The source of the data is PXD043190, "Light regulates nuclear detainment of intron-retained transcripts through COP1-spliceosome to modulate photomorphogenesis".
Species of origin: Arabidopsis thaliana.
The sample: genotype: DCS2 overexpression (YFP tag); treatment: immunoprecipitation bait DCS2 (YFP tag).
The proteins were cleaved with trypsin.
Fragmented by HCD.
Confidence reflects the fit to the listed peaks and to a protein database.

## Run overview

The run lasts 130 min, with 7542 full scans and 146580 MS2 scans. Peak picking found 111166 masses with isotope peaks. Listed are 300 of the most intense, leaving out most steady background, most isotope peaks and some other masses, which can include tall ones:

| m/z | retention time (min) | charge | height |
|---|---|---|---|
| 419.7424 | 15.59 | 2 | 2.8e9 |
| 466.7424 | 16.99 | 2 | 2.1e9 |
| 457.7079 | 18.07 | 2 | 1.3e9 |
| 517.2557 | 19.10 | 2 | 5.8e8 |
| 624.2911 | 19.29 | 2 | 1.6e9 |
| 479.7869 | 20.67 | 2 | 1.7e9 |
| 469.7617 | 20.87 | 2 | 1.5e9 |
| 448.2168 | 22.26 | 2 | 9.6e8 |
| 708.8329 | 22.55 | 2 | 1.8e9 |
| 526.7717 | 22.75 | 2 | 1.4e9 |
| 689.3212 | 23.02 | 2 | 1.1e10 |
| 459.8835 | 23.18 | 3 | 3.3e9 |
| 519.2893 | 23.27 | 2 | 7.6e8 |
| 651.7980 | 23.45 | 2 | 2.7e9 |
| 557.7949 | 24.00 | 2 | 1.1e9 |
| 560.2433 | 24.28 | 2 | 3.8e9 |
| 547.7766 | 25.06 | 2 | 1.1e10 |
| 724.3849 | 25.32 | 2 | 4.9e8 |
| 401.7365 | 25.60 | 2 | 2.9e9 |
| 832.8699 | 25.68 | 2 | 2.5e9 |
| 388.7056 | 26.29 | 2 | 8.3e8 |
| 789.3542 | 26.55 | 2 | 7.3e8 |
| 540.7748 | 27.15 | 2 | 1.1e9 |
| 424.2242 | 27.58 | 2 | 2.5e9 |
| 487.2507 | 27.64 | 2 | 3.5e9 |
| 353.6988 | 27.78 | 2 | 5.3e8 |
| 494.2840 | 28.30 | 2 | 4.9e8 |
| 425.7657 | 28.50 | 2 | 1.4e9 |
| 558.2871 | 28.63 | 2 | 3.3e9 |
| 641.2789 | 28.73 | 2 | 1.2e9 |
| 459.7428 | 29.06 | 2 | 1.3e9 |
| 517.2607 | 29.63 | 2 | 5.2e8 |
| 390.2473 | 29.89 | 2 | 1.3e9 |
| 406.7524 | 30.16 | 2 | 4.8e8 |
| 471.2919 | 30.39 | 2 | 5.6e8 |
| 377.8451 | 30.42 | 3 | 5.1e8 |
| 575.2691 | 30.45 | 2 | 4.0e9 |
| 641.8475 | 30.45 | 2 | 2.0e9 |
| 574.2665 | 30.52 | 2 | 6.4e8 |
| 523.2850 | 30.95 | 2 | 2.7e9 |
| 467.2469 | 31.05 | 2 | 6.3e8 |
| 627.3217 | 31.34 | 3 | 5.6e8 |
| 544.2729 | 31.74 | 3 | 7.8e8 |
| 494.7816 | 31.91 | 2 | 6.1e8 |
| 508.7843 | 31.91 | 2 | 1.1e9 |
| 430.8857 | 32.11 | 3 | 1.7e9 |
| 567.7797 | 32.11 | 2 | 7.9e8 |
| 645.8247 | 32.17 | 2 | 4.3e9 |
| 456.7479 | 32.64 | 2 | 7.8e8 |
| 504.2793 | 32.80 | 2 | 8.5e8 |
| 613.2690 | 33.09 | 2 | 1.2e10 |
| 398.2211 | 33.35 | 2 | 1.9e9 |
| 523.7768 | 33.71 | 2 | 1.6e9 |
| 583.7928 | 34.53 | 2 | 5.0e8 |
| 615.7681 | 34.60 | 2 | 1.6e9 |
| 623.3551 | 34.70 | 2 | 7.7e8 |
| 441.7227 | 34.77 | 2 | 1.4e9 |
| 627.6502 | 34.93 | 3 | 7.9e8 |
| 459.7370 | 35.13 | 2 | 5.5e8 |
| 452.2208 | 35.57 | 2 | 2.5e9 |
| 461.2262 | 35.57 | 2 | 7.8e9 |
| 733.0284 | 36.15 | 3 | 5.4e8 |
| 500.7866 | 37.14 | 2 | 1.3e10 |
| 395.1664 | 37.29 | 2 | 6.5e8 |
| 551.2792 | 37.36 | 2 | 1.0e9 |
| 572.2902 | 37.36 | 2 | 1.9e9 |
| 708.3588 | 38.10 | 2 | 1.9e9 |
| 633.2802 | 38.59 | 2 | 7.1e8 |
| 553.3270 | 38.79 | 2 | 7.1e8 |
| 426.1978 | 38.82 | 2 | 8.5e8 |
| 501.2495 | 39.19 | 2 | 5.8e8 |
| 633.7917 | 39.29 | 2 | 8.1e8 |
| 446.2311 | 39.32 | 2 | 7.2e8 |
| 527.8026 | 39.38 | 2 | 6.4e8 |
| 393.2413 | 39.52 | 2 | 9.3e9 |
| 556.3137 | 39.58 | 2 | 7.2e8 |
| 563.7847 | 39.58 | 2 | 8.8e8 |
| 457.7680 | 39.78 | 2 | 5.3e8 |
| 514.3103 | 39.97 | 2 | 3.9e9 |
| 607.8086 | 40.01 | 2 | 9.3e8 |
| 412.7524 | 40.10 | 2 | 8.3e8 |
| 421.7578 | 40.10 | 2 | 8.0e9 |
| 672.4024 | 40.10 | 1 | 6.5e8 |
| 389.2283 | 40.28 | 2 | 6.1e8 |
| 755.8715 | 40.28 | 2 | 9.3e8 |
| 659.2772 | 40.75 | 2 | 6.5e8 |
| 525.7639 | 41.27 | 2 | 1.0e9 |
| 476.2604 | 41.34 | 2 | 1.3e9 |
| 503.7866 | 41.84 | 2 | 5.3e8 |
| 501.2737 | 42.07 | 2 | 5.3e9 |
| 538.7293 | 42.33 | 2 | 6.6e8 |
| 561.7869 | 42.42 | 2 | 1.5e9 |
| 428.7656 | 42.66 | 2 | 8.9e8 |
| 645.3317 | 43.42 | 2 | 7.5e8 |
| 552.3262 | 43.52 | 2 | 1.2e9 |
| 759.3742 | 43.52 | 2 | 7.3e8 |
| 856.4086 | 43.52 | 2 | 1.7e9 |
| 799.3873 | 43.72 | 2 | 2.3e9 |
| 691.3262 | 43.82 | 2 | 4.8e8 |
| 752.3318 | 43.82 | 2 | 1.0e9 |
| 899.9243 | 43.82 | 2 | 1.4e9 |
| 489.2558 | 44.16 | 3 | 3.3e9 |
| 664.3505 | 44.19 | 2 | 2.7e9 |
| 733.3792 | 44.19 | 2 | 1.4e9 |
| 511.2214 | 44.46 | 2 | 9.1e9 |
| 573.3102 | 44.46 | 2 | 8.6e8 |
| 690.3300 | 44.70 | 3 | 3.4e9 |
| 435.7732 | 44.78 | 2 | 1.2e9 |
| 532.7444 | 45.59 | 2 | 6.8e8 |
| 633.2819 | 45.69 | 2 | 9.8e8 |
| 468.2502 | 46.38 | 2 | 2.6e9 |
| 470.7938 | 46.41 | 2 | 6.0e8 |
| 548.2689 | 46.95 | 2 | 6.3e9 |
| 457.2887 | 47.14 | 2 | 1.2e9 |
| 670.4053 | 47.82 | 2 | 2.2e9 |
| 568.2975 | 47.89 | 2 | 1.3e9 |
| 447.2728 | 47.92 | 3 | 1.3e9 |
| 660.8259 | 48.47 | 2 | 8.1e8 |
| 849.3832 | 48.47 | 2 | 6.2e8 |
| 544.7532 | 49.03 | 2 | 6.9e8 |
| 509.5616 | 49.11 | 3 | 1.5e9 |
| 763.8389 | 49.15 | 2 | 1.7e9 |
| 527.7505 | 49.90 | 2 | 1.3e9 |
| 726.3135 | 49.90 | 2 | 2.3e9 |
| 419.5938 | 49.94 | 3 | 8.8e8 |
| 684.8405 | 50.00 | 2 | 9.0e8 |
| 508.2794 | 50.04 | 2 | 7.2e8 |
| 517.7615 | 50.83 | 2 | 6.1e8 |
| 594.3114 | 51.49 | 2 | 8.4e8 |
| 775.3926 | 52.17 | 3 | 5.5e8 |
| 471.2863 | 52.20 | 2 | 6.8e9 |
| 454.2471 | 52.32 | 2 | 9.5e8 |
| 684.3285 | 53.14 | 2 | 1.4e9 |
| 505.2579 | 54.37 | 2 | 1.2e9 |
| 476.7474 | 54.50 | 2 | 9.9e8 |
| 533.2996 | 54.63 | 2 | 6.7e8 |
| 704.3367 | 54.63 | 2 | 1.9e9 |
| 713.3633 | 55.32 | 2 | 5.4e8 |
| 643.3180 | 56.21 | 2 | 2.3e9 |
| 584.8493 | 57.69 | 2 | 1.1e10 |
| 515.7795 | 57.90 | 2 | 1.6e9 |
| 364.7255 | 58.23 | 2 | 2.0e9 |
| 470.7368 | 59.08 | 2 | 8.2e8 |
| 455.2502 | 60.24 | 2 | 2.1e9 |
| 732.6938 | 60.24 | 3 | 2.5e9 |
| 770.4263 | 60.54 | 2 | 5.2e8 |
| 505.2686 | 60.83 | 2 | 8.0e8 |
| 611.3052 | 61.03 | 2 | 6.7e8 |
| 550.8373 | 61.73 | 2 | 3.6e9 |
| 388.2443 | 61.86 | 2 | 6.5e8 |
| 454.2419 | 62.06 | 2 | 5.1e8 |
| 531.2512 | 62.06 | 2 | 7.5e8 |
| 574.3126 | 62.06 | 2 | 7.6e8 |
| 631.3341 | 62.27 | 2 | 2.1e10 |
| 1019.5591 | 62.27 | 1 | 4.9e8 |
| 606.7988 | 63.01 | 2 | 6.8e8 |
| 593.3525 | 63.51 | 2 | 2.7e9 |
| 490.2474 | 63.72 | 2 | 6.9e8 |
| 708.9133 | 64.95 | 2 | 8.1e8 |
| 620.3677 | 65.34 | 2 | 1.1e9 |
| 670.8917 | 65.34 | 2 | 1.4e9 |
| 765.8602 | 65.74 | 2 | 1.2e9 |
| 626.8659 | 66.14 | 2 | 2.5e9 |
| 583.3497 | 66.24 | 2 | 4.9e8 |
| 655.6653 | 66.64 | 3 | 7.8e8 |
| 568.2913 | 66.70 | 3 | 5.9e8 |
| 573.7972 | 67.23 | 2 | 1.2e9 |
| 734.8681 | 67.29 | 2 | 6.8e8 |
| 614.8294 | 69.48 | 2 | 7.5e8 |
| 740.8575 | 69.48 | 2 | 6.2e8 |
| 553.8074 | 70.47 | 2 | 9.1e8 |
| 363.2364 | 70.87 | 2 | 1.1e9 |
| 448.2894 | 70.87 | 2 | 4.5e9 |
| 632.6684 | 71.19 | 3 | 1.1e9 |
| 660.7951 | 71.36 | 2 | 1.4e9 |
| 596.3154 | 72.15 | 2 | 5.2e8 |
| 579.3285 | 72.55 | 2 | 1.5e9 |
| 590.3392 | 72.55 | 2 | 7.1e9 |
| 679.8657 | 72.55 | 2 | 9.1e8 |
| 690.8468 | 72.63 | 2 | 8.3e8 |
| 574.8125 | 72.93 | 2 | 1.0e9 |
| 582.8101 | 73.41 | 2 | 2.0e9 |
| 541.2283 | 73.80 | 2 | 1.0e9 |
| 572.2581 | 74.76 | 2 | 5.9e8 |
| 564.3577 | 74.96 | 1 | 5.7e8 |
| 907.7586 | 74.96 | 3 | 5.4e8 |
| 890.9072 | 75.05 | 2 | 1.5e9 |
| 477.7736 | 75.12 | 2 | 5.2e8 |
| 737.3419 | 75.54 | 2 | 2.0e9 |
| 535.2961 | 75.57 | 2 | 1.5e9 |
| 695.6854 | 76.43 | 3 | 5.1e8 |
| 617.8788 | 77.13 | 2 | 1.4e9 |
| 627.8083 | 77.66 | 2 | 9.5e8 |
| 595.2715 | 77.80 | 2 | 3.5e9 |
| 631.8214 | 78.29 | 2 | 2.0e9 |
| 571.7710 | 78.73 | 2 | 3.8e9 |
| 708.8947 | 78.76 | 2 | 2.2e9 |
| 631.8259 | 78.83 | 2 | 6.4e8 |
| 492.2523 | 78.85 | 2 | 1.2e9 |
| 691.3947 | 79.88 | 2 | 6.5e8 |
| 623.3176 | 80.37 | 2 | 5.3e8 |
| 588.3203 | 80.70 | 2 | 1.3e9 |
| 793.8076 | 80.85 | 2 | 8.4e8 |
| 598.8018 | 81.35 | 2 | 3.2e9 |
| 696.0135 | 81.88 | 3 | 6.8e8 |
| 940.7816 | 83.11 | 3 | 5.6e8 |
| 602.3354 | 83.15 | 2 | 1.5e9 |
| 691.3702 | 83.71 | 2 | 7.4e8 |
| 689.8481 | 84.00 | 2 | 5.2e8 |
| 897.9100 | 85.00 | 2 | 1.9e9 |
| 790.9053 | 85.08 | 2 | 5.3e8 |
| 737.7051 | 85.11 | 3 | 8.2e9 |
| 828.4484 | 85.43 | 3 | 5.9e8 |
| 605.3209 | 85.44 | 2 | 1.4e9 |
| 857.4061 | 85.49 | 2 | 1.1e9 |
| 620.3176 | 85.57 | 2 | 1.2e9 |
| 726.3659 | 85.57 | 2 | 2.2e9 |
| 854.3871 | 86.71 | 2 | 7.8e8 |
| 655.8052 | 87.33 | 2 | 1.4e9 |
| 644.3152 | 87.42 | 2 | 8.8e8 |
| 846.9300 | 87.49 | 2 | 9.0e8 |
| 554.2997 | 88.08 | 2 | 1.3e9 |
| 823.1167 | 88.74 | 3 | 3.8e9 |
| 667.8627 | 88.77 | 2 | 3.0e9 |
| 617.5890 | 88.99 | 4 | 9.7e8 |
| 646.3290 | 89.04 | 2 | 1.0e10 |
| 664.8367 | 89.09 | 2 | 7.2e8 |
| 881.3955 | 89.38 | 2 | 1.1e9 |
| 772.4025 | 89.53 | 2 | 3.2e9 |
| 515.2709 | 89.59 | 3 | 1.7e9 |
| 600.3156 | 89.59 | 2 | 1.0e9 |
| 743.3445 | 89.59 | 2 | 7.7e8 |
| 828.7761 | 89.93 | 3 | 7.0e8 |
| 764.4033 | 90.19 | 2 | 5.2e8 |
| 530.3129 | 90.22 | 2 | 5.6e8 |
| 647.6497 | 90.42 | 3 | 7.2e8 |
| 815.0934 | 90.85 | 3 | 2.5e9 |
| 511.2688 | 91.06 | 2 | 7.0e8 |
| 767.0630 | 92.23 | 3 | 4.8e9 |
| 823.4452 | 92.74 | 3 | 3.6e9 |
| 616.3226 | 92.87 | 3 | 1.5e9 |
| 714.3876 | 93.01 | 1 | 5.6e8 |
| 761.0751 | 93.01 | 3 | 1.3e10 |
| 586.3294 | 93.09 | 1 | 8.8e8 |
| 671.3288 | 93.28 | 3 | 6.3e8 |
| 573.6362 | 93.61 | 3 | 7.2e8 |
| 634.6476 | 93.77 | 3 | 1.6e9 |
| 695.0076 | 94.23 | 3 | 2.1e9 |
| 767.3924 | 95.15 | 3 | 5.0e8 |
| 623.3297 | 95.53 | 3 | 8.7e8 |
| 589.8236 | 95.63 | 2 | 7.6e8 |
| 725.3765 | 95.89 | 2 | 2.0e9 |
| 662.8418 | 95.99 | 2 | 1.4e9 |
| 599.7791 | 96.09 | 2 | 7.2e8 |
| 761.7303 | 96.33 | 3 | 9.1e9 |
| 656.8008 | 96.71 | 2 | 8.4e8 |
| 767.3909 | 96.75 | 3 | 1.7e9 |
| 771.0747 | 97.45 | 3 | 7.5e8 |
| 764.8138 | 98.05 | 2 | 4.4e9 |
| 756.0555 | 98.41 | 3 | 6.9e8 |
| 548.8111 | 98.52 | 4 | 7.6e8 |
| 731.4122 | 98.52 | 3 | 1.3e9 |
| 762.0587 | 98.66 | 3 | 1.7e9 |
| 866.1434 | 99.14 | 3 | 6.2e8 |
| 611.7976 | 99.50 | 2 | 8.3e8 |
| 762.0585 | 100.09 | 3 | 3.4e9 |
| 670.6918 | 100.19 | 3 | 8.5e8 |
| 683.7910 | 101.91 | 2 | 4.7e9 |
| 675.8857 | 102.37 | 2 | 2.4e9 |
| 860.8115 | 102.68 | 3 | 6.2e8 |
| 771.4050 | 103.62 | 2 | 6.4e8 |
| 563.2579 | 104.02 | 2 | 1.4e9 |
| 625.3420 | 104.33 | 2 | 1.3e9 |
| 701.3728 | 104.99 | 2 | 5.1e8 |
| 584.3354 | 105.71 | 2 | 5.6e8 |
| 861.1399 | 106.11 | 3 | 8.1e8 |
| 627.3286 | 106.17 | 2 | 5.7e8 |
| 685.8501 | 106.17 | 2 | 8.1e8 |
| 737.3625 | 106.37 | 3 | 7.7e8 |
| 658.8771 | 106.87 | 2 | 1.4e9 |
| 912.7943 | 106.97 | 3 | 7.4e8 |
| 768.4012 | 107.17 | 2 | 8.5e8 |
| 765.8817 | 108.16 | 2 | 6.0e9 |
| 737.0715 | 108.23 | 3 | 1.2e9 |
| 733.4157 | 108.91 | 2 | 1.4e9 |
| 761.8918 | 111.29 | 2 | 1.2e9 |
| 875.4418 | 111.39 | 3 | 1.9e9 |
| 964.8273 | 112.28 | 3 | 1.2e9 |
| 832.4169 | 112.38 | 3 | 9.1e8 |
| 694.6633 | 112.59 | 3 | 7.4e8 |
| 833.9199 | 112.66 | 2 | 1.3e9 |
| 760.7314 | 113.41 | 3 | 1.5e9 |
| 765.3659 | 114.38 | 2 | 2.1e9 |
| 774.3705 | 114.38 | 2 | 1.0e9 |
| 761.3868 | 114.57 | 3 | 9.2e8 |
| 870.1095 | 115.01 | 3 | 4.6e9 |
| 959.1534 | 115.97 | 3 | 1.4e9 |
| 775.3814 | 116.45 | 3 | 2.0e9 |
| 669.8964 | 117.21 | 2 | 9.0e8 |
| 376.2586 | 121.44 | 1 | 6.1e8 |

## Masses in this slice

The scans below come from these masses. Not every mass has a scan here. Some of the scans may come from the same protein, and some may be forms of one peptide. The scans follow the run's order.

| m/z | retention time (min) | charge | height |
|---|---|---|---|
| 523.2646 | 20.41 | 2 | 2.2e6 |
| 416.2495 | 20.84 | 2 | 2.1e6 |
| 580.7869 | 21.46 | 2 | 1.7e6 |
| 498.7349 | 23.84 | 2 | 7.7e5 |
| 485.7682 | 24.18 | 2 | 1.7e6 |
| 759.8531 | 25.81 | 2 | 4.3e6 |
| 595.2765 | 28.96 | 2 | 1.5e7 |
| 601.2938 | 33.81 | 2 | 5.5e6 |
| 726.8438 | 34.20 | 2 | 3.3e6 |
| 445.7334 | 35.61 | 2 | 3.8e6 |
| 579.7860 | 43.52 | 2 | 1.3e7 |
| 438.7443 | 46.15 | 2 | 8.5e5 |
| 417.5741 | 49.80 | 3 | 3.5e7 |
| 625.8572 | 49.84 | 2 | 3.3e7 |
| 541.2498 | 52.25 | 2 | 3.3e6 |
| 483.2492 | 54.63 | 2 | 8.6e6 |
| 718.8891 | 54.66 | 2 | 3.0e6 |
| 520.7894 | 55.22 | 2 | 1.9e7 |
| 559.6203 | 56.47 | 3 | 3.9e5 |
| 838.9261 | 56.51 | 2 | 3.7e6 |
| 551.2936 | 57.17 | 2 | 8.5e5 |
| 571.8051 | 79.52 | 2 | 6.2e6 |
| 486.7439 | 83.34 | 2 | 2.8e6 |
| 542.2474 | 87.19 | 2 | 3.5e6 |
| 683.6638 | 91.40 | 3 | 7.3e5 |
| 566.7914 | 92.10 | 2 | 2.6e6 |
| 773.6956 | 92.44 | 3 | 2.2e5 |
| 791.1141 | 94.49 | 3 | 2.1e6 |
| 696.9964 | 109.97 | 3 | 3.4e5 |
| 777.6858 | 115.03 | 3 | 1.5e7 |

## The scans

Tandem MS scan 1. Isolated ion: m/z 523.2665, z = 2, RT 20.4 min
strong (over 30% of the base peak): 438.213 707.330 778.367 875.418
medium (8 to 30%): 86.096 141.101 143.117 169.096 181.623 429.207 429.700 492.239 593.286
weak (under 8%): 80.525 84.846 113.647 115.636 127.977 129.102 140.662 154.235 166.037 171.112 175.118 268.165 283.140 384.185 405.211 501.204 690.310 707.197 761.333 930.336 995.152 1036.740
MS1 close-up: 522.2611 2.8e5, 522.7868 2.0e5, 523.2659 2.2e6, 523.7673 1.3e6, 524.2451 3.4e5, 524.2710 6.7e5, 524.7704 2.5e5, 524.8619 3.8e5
Suggested sequence: GLPANTSTER (0.99)
Source protein: Abscisic acid receptor PYR1 (PYR1, O49686)
Peaks accounted for:
175.12 → y1
405.21 → y3
492.24 → y4
593.29 → y5
707.33 → y6
778.37 → y7
875.42 → y8
438.21 → y8 2+
171.11 → b2
268.17 → b3
690.31 → y6-NH3
761.33 → y7-NH3
429.21 → y8-H2O 2+
429.70 → y8-NH3 2+
143.12 → a2
141.10 → int PA-CO
169.10 → int PA
283.14 → int PAN
384.19 → int PANT
86.10 → Imm-L/I

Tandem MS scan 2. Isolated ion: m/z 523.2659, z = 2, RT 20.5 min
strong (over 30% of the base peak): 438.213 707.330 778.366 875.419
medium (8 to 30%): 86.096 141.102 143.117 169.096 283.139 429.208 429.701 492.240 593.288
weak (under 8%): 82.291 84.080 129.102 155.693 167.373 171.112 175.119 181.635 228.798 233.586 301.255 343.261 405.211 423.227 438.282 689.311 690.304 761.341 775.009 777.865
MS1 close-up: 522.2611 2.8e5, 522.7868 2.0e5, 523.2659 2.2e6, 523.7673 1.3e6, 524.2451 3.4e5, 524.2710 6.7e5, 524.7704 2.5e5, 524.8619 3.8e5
Same precursor as scan 1 and at about the same time. Shared peaks include that scan's y1, y3, y4, y5, y6, y7, y8 and y8 2+.
Suggested sequence: GLPANTSTER (0.99)
Source protein: Abscisic acid receptor PYR1 (PYR1, O49686)
Peaks accounted for:
175.12 → y1
405.21 → y3
492.24 → y4
593.29 → y5
707.33 → y6
778.37 → y7
875.42 → y8
438.21 → y8 2+
171.11 → b2
690.30 → y6-NH3
761.34 → y7-NH3
429.21 → y8-H2O 2+
429.70 → y8-NH3 2+
143.12 → a2
141.10 → int PA-CO
169.10 → int PA
283.14 → int PAN
86.10 → Imm-L/I

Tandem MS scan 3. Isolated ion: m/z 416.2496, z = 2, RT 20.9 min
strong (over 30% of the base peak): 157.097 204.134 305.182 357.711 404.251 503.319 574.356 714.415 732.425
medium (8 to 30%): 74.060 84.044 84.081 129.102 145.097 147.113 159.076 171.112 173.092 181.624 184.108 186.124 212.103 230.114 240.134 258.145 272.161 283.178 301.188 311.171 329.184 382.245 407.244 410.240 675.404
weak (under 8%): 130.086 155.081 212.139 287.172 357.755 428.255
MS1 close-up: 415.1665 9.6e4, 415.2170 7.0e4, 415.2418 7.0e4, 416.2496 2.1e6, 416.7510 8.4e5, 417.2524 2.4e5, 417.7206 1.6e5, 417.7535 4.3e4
Suggested sequence: VGTAVVTGK (0.99)
Source protein: Delta-1-pyrroline-5-carboxylate synthase A (P5CSA, P54887) (or a close relative)
Peaks accounted for:
147.11 → y1
204.13 → y2
305.18 → y3
404.25 → y4
503.32 → y5
574.36 → y6
675.40 → y7
732.43 → y8
157.10 → b2
258.15 → b3
329.18 → b4
428.26 → b5
130.09 → y1-NH3
186.12 → y2-H2O
287.17 → y3-H2O
714.42 → y8-H2O
357.71 → y8-H2O 2+
240.13 → b3-H2O
311.17 → b4-H2O
410.24 → b5-H2O
129.10 → a2
301.19 → a4
407.24 → parent-H2O 2+
145.10 → int TA-CO
155.08 → int TA-H2O
159.08 → int GT
171.11 → int AV
173.09 → int TA
212.10 → int GTA-H2O
230.11 → int GTA
272.16 → int TAV
74.06 → Imm-T
84.08 → Imm-K-NH3

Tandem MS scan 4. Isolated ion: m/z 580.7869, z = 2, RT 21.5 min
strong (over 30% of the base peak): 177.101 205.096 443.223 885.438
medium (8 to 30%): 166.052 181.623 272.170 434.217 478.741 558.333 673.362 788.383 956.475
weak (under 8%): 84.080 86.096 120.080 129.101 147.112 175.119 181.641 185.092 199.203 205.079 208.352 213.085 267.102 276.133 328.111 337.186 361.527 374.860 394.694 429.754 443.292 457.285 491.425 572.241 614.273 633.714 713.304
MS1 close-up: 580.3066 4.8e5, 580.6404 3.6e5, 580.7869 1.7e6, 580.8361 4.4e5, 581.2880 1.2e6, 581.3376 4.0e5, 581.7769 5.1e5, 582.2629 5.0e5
Suggested sequence: GFAPDDTGKPR (0.99)
Source protein: Probable sphingolipid transporter spinster homolog 2 (At5g64500, Q9FLG8)
Peaks accounted for:
175.12 → y1
272.17 → y2
457.29 → y4
558.33 → y5
673.36 → y6
337.19 → y6 2+
788.38 → y7
394.69 → y7 2+
885.44 → y8
443.22 → y8 2+
956.48 → y9
478.74 → y9 2+
205.10 → b2
276.13 → b3
434.22 → y8-H2O 2+
177.10 → a2
185.09 → int PD-CO
213.09 → int PD
328.11 → int PDD
614.27 → int PDDTGK
84.08 → Imm-K-NH3
120.08 → Imm-F

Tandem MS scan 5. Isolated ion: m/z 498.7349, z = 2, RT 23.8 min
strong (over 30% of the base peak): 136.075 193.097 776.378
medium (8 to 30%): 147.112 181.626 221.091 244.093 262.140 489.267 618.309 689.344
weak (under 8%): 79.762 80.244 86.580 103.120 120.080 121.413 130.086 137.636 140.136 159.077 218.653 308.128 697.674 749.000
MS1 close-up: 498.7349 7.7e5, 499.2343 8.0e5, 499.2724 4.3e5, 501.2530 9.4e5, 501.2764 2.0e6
Suggested sequence: GYSAENIDK (0.99)
Source protein: Delta-1-pyrroline-5-carboxylate synthase A (P5CSA, P54887)
Peaks accounted for:
147.11 → y1
262.14 → y2
489.27 → y4
618.31 → y5
689.34 → y6
776.38 → y7
221.09 → b2
308.13 → b3
130.09 → y1-NH3
193.10 → a2
159.08 → int SA
244.09 → int EN
136.08 → Imm-Y

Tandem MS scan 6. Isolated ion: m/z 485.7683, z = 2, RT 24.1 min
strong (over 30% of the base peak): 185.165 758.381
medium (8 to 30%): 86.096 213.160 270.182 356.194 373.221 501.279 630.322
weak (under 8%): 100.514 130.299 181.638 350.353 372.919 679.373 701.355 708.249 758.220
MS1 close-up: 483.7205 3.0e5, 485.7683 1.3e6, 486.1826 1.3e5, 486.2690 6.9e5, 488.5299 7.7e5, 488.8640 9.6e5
Suggested sequence: LVGAEGAPTR (0.99)
Source protein: Cyclase-like protein 1 (CYCLASE1, Q93V74) (or a close relative)
Peaks accounted for:
373.22 → y3
501.28 → y5
630.32 → y6
701.36 → y7
758.38 → y8
213.16 → b2
270.18 → b3
356.19 → y3-NH3
185.17 → a2
86.10 → Imm-L/I

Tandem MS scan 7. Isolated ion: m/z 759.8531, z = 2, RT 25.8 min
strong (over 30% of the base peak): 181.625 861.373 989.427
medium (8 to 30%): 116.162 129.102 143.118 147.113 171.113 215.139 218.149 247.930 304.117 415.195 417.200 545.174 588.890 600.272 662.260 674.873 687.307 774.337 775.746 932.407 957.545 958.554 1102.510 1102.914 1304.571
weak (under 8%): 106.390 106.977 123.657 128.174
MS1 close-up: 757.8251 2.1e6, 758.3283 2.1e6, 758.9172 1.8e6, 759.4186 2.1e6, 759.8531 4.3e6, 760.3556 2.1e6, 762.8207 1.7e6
Suggested sequence: LTSDLGASSSGGAN[-17.0265]NGK (0.35) or LTSDLGASSSGGANN[-17.0265]GK (0.35)
Localization is not certain.
Source protein: Pyrophosphate-energized vacuolar membrane proton pump 1 (AVP1, P31414), if the peptide is right
Peaks accounted for (best match):
147.11 → y1
415.20 → y4
600.27 → y7
687.31 → y8
774.34 → y9
861.37 → y10
932.41 → y11
989.43 → y12
1102.51 → y13
1304.57 → y15
215.14 → b2
417.20 → b4
129.10 → y1-H2O
143.12 → int LG-CO
171.11 → int LG

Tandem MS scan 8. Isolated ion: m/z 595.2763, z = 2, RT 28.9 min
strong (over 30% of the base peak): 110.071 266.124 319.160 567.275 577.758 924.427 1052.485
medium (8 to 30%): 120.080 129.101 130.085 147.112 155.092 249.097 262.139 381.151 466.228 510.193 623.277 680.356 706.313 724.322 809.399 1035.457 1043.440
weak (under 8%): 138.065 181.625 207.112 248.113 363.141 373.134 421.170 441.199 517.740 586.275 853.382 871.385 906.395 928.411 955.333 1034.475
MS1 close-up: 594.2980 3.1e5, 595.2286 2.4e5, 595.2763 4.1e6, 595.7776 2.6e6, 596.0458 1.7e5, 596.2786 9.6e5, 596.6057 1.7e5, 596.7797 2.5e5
Suggested sequence: HQDEITFGDK (0.99)
Source protein: Delta-1-pyrroline-5-carboxylate synthase A (P5CSA, P54887)
Peaks accounted for:
147.11 → y1
262.14 → y2
319.16 → y3
466.23 → y4
567.28 → y5
680.36 → y6
809.40 → y7
924.43 → y8
1052.49 → y9
266.12 → b2
381.15 → b3
510.19 → b4
623.28 → b5
724.32 → b6
871.39 → b7
928.41 → b8
1043.44 → b9
129.10 → y1-H2O
130.09 → y1-NH3
1034.48 → y9-H2O
1035.46 → y9-NH3
517.74 → y9-H2O 2+
248.11 → b2-H2O
249.10 → b2-NH3
363.14 → b3-H2O
706.31 → b6-H2O
853.38 → b7-H2O
586.28 → parent-H2O 2+
373.13 → int QDE
421.17 → int TFGD
110.07 → Imm-H
120.08 → Imm-F

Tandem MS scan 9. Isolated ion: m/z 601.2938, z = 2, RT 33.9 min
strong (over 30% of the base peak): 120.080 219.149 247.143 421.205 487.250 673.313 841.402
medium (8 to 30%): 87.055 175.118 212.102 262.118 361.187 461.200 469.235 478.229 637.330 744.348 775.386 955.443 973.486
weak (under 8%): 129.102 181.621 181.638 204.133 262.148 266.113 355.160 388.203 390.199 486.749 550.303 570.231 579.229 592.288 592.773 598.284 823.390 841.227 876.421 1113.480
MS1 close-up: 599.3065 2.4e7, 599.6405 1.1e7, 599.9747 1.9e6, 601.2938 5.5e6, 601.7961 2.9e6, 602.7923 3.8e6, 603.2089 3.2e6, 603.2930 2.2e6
Suggested sequence: VFNPAGEPGEGK (0.99)
Source protein: Peptide deformylase 1B, chloroplastic/mitochondrial (PDF1B, Q9FUZ2)
Peaks accounted for:
204.13 → y2
390.20 → y4
487.25 → y5
673.31 → y7
744.35 → y8
841.40 → y9
421.21 → y9 2+
955.44 → y10
478.23 → y10 2+
247.14 → b2
361.19 → b3
129.10 → y1-H2O
469.24 → y5-H2O
598.28 → y6-H2O
823.39 → y9-H2O
219.15 → a2
592.29 → parent-H2O 2+
212.10 → int NP
262.12 → int FN
355.16 → int PAGE
87.06 → Imm-N
120.08 → Imm-F

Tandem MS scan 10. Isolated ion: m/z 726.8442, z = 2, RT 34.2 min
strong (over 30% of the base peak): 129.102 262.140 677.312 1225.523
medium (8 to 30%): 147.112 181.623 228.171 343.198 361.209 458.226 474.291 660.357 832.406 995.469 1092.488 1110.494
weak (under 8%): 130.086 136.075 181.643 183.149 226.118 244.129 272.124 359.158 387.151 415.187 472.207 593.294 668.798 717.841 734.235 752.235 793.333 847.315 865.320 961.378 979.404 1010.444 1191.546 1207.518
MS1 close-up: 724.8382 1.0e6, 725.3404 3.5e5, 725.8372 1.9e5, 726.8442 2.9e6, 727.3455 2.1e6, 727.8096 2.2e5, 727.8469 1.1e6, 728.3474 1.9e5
Suggested sequence: VKDDYGDGELVDK (0.99)
Source protein: 6-phosphogluconate dehydrogenase, decarboxylating 3, chloroplastic (PGD3, Q9FFR3)
Peaks accounted for:
147.11 → y1
262.14 → y2
361.21 → y3
474.29 → y4
660.36 → y6
832.41 → y8
995.47 → y9
1110.49 → y10
1225.52 → y11
677.31 → y12 2+
228.17 → b2
343.20 → b3
458.23 → b4
793.33 → b7
979.40 → b9
1092.49 → b10
1191.55 → b11
129.10 → y1-H2O
130.09 → y1-NH3
244.13 → y2-H2O
1207.52 → y11-H2O
668.80 → y12-NH3 2+
717.84 → parent-H2O 2+
359.16 → int KDD
136.08 → Imm-Y

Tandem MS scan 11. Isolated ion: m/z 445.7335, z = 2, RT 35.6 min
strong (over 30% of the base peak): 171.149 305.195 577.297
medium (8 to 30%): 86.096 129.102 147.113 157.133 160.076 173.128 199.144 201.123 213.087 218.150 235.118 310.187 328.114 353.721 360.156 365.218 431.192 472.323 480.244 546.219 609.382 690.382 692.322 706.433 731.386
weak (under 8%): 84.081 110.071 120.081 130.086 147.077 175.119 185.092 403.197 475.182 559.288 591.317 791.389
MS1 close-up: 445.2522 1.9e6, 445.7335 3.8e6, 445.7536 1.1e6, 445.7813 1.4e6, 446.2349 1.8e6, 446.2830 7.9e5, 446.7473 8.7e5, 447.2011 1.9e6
Suggested sequence: VVDPDFAK (0.99)
Source protein: 6-phosphogluconate dehydrogenase, decarboxylating 3, chloroplastic (PGD3, Q9FFR3)
Peaks accounted for:
147.11 → y1
218.15 → y2
365.22 → y3
480.24 → y4
577.30 → y5
692.32 → y6
791.39 → y7
199.14 → b2
129.10 → y1-H2O
130.09 → y1-NH3
201.12 → y2-NH3
559.29 → y5-H2O
171.15 → a2
185.09 → int DP-CO
213.09 → int DP
328.11 → int DPD
360.16 → int PDF
431.19 → int PDFA
475.18 → int DPDF
84.08 → Imm-K-NH3
120.08 → Imm-F

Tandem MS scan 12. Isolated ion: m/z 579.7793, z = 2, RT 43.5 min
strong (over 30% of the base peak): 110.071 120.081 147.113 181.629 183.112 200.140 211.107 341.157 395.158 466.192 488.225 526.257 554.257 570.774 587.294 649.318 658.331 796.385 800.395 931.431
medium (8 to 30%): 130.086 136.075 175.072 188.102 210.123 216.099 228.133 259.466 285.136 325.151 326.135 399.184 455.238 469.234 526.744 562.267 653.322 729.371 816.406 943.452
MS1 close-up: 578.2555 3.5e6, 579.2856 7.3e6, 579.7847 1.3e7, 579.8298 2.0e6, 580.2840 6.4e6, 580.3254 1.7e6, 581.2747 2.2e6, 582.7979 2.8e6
Suggested sequence: QVDSAAVFHNA (0.99)
Source protein: Delta-1-pyrroline-5-carboxylate synthase A (P5CSA, P54887) (or a close relative)
Peaks accounted for:
341.16 → y3
488.23 → y4
587.29 → y5
658.33 → y6
729.37 → y7
816.41 → y8
931.43 → y9
228.13 → b2
210.12 → b2-H2O
211.11 → b2-NH3
325.15 → b3-H2O
326.14 → b3-NH3
554.26 → b6-H2O
653.32 → b7-H2O
800.40 → b8-H2O
469.23 → b9-H2O 2+
526.26 → b10-H2O 2+
526.74 → b10-NH3 2+
200.14 → a2
570.77 → parent-H2O 2+
285.14 → int FH
455.24 → int AVFH
110.07 → Imm-H
120.08 → Imm-F

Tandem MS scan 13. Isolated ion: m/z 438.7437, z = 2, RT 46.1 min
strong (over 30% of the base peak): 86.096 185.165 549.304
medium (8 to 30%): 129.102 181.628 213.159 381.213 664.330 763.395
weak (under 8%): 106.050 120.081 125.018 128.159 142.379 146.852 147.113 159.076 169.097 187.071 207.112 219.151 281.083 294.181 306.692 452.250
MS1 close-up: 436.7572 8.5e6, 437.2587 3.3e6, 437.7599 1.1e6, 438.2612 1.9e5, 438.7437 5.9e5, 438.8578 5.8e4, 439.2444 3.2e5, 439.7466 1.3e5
Suggested sequence: IVDPASFK (0.99)
Source protein: Methylenetetrahydrofolate reductase (NADH) 1 (MTHFR1, Q9SE60)
Peaks accounted for:
147.11 → y1
294.18 → y2
381.21 → y3
452.25 → y4
549.30 → y5
664.33 → y6
763.40 → y7
213.16 → b2
129.10 → y1-H2O
185.17 → a2
159.08 → int AS
169.10 → int PA
86.10 → Imm-L/I
120.08 → Imm-F

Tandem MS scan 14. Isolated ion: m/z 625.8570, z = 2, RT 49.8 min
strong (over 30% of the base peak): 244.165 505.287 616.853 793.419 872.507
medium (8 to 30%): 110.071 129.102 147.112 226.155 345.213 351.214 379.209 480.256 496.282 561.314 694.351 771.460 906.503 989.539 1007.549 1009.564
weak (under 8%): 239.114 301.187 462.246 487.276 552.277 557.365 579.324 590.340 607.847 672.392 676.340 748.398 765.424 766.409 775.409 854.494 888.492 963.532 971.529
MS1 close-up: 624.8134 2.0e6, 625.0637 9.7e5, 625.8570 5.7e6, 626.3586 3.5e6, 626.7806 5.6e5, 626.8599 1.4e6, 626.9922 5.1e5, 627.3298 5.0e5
Suggested sequence: AGIHTVDVLTPK (0.99)
Source protein: Pyrophosphate-energized vacuolar membrane proton pump 1 (AVP1, P31414)
Peaks accounted for:
147.11 → y1
244.17 → y2
345.21 → y3
557.37 → y5
672.39 → y6
771.46 → y7
872.51 → y8
1009.56 → y9
505.29 → y9 2+
590.34 → y11 2+
379.21 → b4
480.26 → b5
579.32 → b6
694.35 → b7
793.42 → b8
906.50 → b9
1007.55 → b10
129.10 → y1-H2O
226.16 → y2-H2O
854.49 → y8-H2O
496.28 → y9-H2O 2+
462.25 → b5-H2O
561.31 → b6-H2O
676.34 → b7-H2O
775.41 → b8-H2O
888.49 → b9-H2O
989.54 → b10-H2O
351.21 → a4
765.42 → a8
616.85 → parent-H2O 2+
239.11 → int HT
110.07 → Imm-H

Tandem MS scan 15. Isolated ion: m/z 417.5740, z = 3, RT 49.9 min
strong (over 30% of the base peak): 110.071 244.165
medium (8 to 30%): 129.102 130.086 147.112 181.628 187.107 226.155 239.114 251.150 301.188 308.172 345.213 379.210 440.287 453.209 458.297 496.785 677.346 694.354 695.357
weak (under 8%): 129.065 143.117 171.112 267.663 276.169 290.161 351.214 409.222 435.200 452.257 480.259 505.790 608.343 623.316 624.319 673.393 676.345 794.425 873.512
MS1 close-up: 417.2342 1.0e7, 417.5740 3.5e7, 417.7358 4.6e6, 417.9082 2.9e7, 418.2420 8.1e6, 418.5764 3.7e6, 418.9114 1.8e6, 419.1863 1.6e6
Same neutral mass as scan 14, in a different charge state and at about the same time. The peaks in common include that scan's b4, b5, b7, y1, y2 and y3.
Suggested sequence: AGIHTVDVLTPK (0.99)
Source protein: Pyrophosphate-energized vacuolar membrane proton pump 1 (AVP1, P31414)
Peaks accounted for:
147.11 → y1
244.17 → y2
345.21 → y3
458.30 → y4
129.07 → b2
379.21 → b4
480.26 → b5
290.16 → b6 2+
694.35 → b7
129.10 → y1-H2O
130.09 → y1-NH3
226.16 → y2-H2O
440.29 → y4-H2O
676.35 → b7-H2O
351.21 → a4
143.12 → int GI-CO
171.11 → int GI
239.11 → int HT
251.15 → int IH
308.17 → int GIH
409.22 → int GIHT
453.21 → int HTVD
110.07 → Imm-H

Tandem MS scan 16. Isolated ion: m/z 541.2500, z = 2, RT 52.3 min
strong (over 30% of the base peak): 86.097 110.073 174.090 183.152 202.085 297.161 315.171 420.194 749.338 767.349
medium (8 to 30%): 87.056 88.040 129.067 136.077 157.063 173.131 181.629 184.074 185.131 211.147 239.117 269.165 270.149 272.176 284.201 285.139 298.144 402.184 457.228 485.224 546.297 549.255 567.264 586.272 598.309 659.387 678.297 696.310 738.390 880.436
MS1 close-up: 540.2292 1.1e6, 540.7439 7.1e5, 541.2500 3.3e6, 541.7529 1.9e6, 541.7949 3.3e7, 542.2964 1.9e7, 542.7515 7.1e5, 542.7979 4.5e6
Suggested sequence: NSIAEFHTY (0.99)
Source protein: Abscisic acid receptor PYR1 (PYR1, O49686)
Peaks accounted for:
420.19 → y3
567.26 → y4
696.31 → y5
767.35 → y6
880.44 → y7
202.09 → b2
315.17 → b3
402.18 → y3-H2O
549.26 → y4-H2O
678.30 → y5-H2O
749.34 → y6-H2O
184.07 → b2-H2O
297.16 → b3-H2O
298.14 → b3-NH3
87.06 → a1
174.09 → a2
185.13 → int IA
239.12 → int HT
285.14 → int FH
485.22 → int AEFH
86.10 → Imm-L/I
110.07 → Imm-H
136.08 → Imm-Y

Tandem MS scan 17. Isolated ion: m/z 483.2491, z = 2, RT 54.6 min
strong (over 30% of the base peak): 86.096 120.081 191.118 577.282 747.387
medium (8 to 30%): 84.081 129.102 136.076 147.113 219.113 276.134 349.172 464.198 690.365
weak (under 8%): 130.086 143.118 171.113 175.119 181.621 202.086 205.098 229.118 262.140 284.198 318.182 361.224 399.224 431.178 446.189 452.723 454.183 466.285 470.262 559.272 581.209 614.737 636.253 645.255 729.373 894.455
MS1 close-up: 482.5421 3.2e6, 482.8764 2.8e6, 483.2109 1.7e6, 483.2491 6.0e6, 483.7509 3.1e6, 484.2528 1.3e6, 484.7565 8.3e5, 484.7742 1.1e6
Suggested sequence: AFGLIDSDK (0.99)
Source protein: Two pore calcium channel protein 1 (TPC1, Q94KI8)
Peaks accounted for:
147.11 → y1
262.14 → y2
349.17 → y3
464.20 → y4
577.28 → y5
690.37 → y6
747.39 → y7
894.46 → y8
219.11 → b2
276.13 → b3
129.10 → y1-H2O
130.09 → y1-NH3
446.19 → y4-H2O
559.27 → y5-H2O
729.37 → y7-H2O
191.12 → a2
143.12 → int GL-CO
171.11 → int GL
205.10 → int FG
229.12 → int ID
284.20 → int GLI
318.18 → int FGL
399.22 → int GLID
431.18 → int IDSD
84.08 → Imm-K-NH3
86.10 → Imm-L/I
120.08 → Imm-F

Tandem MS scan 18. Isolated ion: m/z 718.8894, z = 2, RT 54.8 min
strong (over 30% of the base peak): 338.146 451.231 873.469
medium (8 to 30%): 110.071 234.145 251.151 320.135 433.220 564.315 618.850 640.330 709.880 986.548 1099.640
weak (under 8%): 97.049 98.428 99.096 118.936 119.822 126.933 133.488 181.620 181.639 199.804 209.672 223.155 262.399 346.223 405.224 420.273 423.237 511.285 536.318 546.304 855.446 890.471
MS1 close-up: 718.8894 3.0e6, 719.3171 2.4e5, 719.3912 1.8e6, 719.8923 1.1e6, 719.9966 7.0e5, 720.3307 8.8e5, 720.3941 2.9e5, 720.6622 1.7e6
Suggested sequence: EAHLIPAASLAESK (0.90)
Source protein: 14-3-3-like protein GF14 upsilon (GRF5, P42645)
Peaks accounted for:
234.15 → y2
873.47 → y9
986.55 → y10
1099.64 → y11
618.85 → y12 2+
338.15 → b3
451.23 → b4
564.32 → b5
890.47 → b9
320.14 → b3-H2O
433.22 → b4-H2O
546.30 → b5-H2O
423.24 → a4
536.32 → a5
709.88 → parent-H2O 2+
223.16 → int HL-CO
251.15 → int HL
511.29 → int PAASLA
110.07 → Imm-H

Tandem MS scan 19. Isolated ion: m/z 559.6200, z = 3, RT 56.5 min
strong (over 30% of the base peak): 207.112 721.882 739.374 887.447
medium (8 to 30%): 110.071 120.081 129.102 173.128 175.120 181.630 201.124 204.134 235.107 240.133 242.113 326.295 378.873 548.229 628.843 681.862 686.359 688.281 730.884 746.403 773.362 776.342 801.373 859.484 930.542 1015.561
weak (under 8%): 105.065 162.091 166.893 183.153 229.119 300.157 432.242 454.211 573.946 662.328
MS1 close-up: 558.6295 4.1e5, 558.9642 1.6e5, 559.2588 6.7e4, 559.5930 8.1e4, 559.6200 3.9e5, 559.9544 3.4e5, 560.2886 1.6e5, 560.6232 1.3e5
Suggested sequence: SFADLQKPQTELDGK (0.99)
Source protein: Delta-1-pyrroline-5-carboxylate synthase A (P5CSA, P54887)
Peaks accounted for:
204.13 → y2
432.24 → y4
662.33 → y6
1015.56 → y9
628.84 → y11 2+
686.36 → y12 2+
721.88 → y13 2+
235.11 → b2
887.45 → b8
129.10 → y1-H2O
773.36 → y7-NH3
207.11 → a2
201.12 → int DL-CO
229.12 → int DL
300.16 → int ADL
120.08 → Imm-F

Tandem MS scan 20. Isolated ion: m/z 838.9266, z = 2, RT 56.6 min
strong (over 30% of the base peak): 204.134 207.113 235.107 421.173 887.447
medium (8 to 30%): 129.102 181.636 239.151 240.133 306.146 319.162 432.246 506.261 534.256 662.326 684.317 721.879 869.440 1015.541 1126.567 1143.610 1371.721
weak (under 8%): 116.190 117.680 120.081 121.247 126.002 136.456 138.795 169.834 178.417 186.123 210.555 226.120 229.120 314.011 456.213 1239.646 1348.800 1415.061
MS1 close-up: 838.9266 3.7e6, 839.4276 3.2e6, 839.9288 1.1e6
The same neutral mass as scan 19, in a different charge state and at about the same time. The peaks in common include scan 19's b2, b8, y2, y4 and y13 2+.
Suggested sequence: SFADLQKPQTELDGK (0.99)
Source protein: Delta-1-pyrroline-5-carboxylate synthase A (P5CSA, P54887)
Peaks accounted for:
204.13 → y2
319.16 → y3
432.25 → y4
1143.61 → y10
1371.72 → y12
721.88 → y13 2+
235.11 → b2
306.15 → b3
421.17 → b4
534.26 → b5
662.33 → b6
887.45 → b8
1015.54 → b9
129.10 → y1-H2O
186.12 → y2-H2O
1126.57 → y10-NH3
1239.65 → y11-NH3
869.44 → b8-H2O
207.11 → a2
506.26 → a5
226.12 → int PQ
229.12 → int DL
456.21 → int PQTE
684.32 → int PQTELD
120.08 → Imm-F

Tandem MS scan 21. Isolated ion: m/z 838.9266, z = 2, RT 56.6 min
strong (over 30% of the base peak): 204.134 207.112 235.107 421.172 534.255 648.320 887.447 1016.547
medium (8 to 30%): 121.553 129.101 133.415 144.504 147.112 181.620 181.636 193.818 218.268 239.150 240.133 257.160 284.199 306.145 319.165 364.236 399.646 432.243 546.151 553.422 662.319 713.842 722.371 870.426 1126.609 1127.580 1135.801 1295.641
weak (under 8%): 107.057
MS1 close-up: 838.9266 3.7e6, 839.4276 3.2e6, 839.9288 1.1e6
The same precursor as scan 20 and at about the same time. Shared peaks include that scan's b3, b4, b5, b6, b8, y2, y3 and y4.
Suggested sequence: SFADLQKPQTELDGK (0.99)
Source protein: Delta-1-pyrroline-5-carboxylate synthase A (P5CSA, P54887)
Peaks accounted for:
147.11 → y1
204.13 → y2
319.17 → y3
432.24 → y4
235.11 → b2
306.15 → b3
421.17 → b4
534.26 → b5
662.32 → b6
887.45 → b8
129.10 → y1-H2O
870.43 → b8-NH3
207.11 → a2
257.16 → int QK

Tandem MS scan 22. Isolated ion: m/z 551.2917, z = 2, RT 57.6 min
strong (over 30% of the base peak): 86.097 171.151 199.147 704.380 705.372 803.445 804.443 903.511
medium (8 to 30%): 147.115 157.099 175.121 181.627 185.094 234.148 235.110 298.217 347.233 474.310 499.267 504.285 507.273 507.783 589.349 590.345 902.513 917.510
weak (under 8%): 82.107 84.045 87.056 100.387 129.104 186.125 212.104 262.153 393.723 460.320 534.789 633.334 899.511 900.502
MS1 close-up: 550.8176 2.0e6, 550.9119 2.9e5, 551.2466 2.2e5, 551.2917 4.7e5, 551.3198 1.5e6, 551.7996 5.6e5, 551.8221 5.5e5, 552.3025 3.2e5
Suggested sequence: SPNVDEILSK (0.99)
Source protein: hypothetical protein (AT9943_LOCUS17753, A0A7G2F3K0)
Peaks accounted for:
147.12 → y1
234.15 → y2
347.23 → y3
460.32 → y4
917.51 → y8
507.78 → y9 2+
185.09 → b2
129.10 → y1-H2O
393.72 → y7-NH3 2+
499.27 → y9-NH3 2+
157.10 → a2
84.05 → Imm-E-H2O
86.10 → Imm-L/I
87.06 → Imm-N

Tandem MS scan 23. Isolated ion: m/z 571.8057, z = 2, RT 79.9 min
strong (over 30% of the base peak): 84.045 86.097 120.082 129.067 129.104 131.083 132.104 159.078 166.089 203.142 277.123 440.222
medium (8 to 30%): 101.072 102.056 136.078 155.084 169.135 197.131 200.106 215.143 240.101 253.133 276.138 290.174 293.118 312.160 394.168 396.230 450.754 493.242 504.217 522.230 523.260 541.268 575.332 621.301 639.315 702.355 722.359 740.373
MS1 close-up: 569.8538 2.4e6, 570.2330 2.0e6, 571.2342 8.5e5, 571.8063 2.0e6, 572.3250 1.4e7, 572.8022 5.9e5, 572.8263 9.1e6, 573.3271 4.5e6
Suggested sequence: AGAPVDQTISAL (0.99)
Source protein: 6-phosphogluconate dehydrogenase, decarboxylating 3, chloroplastic (PGD3, Q9FFR3)
Peaks accounted for:
132.10 → y1
203.14 → y2
290.17 → y3
129.07 → b2
200.11 → b3
396.23 → b5
639.32 → b7
740.37 → b8
493.24 → b6-H2O
621.30 → b7-H2O
722.36 → b8-H2O
101.07 → a2
312.16 → int PVD
440.22 → int PVDQ
541.27 → int PVDQT
84.05 → Imm-Q-NH3
86.10 → Imm-L/I

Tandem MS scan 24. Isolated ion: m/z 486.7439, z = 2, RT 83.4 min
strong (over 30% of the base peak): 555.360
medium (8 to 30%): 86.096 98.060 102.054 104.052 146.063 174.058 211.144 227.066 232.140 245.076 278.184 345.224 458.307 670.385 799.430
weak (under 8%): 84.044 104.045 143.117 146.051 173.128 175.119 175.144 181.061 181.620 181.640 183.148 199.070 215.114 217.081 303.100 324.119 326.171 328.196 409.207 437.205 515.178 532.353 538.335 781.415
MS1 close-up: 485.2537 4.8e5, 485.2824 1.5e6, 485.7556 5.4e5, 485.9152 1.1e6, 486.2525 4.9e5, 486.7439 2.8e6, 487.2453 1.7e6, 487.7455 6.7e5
Suggested sequence: [+42.0106]-MEDPLIGR (0.99)
Source protein: Two pore calcium channel protein 1 (TPC1, Q94KI8)
Peaks accounted for:
175.12 → y1
232.14 → y2
345.22 → y3
458.31 → y4
555.36 → y5
278.18 → y5 2+
670.39 → y6
799.43 → y7
174.06 → b1
303.10 → b2
515.18 → b4
215.11 → y2-NH3
328.20 → y3-NH3
538.34 → y5-NH3
781.42 → y7-H2O
146.06 → a1
183.15 → int PL-CO
211.14 → int PL
217.08 → int ED-CO
227.07 → int ED-H2O
245.08 → int ED
326.17 → int DPL
84.04 → Imm-E-H2O
86.10 → Imm-L/I
102.05 → Imm-E
104.05 → Imm-M

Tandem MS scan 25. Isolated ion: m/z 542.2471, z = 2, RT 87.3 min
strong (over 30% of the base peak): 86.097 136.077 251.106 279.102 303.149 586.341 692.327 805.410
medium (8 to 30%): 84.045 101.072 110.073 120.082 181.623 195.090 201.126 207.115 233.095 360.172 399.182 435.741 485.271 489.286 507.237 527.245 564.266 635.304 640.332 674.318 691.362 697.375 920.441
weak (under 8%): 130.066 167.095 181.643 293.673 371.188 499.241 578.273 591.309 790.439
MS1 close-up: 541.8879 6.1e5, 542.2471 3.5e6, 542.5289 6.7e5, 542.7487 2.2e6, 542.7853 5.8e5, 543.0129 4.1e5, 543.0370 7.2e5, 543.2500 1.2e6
Suggested sequence: YDIGAGFGHF (0.99)
Source protein: Probable lactoylglutathione lyase, chloroplastic (At1g67280, Q8W593)
Peaks accounted for:
303.15 → y2
360.17 → y3
564.27 → y5
635.30 → y6
692.33 → y7
805.41 → y8
920.44 → y9
279.10 → b2
251.11 → a2
167.10 → int GH-CO
195.09 → int GH
399.18 → int GFGH
86.10 → Imm-L/I
110.07 → Imm-H
120.08 → Imm-F
136.08 → Imm-Y

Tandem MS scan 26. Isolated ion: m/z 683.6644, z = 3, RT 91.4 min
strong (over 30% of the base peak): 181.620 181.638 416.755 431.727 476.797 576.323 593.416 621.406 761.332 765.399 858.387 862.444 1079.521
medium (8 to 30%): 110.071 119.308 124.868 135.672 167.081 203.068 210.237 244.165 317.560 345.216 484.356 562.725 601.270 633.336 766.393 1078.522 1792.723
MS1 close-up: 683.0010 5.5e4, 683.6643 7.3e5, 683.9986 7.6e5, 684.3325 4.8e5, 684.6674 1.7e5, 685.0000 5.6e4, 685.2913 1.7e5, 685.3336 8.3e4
Suggested sequence: DSDSIKDPISEPSWFTPK (0.99)
Source protein: Probable sphingolipid transporter spinster homolog 2 (At5g64500, Q9FLG8)
Peaks accounted for:
244.17 → y2
345.22 → y3
765.40 → y6
862.44 → y7
431.73 → y7 2+
1078.52 → y9
766.39 → y13 2+
203.07 → b2
761.33 → b7
858.39 → b8

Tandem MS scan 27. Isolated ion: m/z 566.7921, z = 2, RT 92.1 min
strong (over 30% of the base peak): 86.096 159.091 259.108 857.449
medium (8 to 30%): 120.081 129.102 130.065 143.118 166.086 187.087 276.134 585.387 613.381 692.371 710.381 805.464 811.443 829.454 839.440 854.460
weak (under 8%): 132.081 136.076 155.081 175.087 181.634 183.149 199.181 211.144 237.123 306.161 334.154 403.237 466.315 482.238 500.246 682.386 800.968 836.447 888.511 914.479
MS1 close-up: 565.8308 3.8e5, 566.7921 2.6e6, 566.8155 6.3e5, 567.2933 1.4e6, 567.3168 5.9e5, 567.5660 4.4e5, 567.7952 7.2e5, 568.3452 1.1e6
Suggested sequence: EDVRPIFWA (0.98)
Source protein: Methylenetetrahydrofolate reductase (NADH) 1 (MTHFR1, Q9SE60) (or a close relative)
Peaks accounted for:
276.13 → y2
888.51 → y7
500.25 → b4
710.38 → b6
857.45 → b7
482.24 → b4-H2O
692.37 → b6-H2O
839.44 → b7-H2O
682.39 → a6
829.45 → a7
183.15 → int PI-CO
211.14 → int PI
306.16 → int FW-CO
334.15 → int FW
466.32 → int VRPI
86.10 → Imm-L/I
120.08 → Imm-F
159.09 → Imm-W

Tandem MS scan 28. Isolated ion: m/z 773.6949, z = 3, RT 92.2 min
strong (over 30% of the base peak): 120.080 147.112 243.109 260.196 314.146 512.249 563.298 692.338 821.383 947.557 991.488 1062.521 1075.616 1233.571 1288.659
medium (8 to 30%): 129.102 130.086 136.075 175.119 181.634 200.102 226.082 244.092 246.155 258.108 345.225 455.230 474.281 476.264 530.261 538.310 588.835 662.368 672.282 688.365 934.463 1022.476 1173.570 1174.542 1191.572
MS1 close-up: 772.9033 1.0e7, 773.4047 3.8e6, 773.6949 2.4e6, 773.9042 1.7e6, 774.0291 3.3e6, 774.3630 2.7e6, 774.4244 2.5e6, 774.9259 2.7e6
Suggested sequence: AENELDVASAQEAGLEESMVAR (0.99)
Source protein: Delta-1-pyrroline-5-carboxylate synthase A (P5CSA, P54887)
Peaks accounted for:
175.12 → y1
246.16 → y2
345.23 → y3
476.26 → y4
563.30 → y5
692.34 → y6
821.38 → y7
934.46 → y8
991.49 → y9
1062.52 → y10
1191.57 → y11
672.28 → b6
1174.54 → y11-NH3
258.11 → int EAG

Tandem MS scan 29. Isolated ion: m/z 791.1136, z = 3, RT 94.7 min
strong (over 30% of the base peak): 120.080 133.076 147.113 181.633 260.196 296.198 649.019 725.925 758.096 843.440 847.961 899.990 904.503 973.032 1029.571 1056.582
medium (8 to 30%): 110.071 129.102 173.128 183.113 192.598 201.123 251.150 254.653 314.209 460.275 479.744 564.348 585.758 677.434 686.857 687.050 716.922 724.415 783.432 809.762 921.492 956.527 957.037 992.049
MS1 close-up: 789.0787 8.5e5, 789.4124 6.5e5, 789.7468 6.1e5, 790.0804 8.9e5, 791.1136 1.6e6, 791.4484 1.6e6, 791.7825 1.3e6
Suggested sequence: VTLIHLEDQPRPGVSGVIAELK (0.99)
Source protein: hypothetical protein (AT9943_LOCUS17753, A0A7G2F3K0)
Peaks accounted for:
147.11 → y1
260.20 → y2
460.28 → y4
725.93 → y14 2+
783.43 → y15 2+
847.96 → y16 2+
904.50 → y17 2+
973.03 → y18 2+
1029.57 → y19 2+
724.42 → y20 3+
758.10 → y21 3+
201.12 → b2
314.21 → b3
564.35 → b5
677.43 → b6
921.49 → b8
899.99 → b17 2+
956.53 → b18 2+
992.05 → b19 2+
1056.58 → b20 2+
129.10 → y1-H2O
716.92 → y14-H2O 2+
183.11 → b2-H2O
296.20 → b3-H2O
173.13 → a2
251.15 → int IH
110.07 → Imm-H
957.04 → b18 2+ 13C

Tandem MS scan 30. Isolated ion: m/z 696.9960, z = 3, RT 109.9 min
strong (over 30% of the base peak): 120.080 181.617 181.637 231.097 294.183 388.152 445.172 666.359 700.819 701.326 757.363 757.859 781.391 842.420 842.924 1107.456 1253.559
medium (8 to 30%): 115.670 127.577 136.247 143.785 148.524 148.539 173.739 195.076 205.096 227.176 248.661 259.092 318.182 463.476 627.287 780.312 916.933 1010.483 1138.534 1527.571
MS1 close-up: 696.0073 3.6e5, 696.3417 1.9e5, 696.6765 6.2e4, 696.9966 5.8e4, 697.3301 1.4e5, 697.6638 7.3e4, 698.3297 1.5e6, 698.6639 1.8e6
Suggested sequence: EEFGLIFDELDDTRDFK (0.99)
Source protein: Two pore calcium channel protein 1 (TPC1, Q94KI8)
Peaks accounted for:
294.18 → y2
666.36 → y5
781.39 → y6
1138.53 → y9
1253.56 → y10
627.29 → y10 2+
700.82 → y11 2+
757.36 → y12 2+
842.42 → y14 2+
259.09 → b2
388.15 → b3-H2O
445.17 → b4-H2O
231.10 → a2
205.10 → int FG
227.18 → int LI
318.18 → int FGL
120.08 → Imm-F
701.33 → y11 2+ 13C
757.86 → y12 2+ 13C
842.92 → y14 2+ 13C

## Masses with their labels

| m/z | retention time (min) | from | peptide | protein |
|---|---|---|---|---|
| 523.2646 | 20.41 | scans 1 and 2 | GLPANTSTER | PYR1 |
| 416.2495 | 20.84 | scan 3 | VGTAVVTGK | P5CSA (or a close relative) |
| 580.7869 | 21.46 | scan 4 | GFAPDDTGKPR | At5g64500 |
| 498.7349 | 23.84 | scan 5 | GYSAENIDK | P5CSA |
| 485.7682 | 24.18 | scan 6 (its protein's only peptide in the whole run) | LVGAEGAPTR | CYCLASE1 (or a close relative) (rests on one peptide) |
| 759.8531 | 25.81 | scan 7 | LTSDLGASSSGGAN[-17.0265]NGK (only a guess) | AVP1, if the peptide is right |
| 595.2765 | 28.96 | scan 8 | HQDEITFGDK | P5CSA |
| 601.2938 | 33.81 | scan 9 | VFNPAGEPGEGK | PDF1B |
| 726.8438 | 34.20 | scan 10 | VKDDYGDGELVDK | PGD3 |
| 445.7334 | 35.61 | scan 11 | VVDPDFAK | PGD3 |
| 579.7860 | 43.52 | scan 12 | QVDSAAVFHNA | P5CSA (or a close relative) |
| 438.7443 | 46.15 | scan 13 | IVDPASFK | MTHFR1 |
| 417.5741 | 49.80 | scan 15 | AGIHTVDVLTPK | AVP1 |
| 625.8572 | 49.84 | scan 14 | AGIHTVDVLTPK | AVP1 |
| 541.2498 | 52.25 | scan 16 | NSIAEFHTY | PYR1 |
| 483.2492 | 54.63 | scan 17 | AFGLIDSDK | TPC1 |
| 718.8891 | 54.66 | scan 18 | EAHLIPAASLAESK | GRF5 |
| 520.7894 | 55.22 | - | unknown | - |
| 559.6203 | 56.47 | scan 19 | SFADLQKPQTELDGK | P5CSA |
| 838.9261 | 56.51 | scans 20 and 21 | SFADLQKPQTELDGK | P5CSA |
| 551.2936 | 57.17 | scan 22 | SPNVDEILSK | hypothetical protein (A0A7G2F3K0) |
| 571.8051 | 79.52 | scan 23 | AGAPVDQTISAL | PGD3 |
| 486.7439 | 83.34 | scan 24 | [+42.0106]-MEDPLIGR | TPC1 |
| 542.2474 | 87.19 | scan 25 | YDIGAGFGHF | At1g67280 |
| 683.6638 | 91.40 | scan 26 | DSDSIKDPISEPSWFTPK | At5g64500 |
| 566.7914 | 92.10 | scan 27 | EDVRPIFWA | MTHFR1 (or a close relative) |
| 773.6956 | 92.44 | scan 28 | AENELDVASAQEAGLEESMVAR | P5CSA |
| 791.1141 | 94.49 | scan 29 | VTLIHLEDQPRPGVSGVIAELK | hypothetical protein (A0A7G2F3K0) |
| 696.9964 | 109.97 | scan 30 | EEFGLIFDELDDTRDFK | TPC1 |
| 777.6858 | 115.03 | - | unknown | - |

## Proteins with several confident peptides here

- Scans 1, 2 and 16: 2 peptides of Abscisic acid receptor PYR1 (PYR1, O49686). These scans cover residues 15-23 and 86-95 of its 191 residues.
- Scans 3, 5, 8, 12, 19, 20, 21 and 28: 6 peptides of Delta-1-pyrroline-5-carboxylate synthase A (P5CSA, P54887). These scans cover residues 21-29, 79-93, 222-231, 261-269, 337-358 and 642-652 of its 717 residues. 2 of the peptides could also come from a close relative.
- Scans 4 and 26: 2 peptides of Probable sphingolipid transporter spinster homolog 2 (At5g64500, Q9FLG8). These scans cover residues 19-36 and 235-245 of its 484 residues.
- Scans 10, 11 and 23: 3 peptides of 6-phosphogluconate dehydrogenase, decarboxylating 3, chloroplastic (PGD3, Q9FFR3). These scans cover residues 82-93, 246-258 and 401-408 of its 487 residues.
- Scans 13 and 27: 2 peptides of Methylenetetrahydrofolate reductase (NADH) 1 (MTHFR1, Q9SE60). These scans cover residues 325-333 and 530-537 of its 592 residues. 1 of the peptides could also come from a close relative.
- Scans 17, 24 and 30: 3 peptides of Two pore calcium channel protein 1 (TPC1, Q94KI8). These scans cover residues 1-8, 330-338 and 366-382 of its 733 residues.
- Scans 22 and 29: 2 peptides of hypothetical protein (AT9943_LOCUS17753, A0A7G2F3K0). These scans cover residues 271-280 and 1025-1046 of its 1242 residues.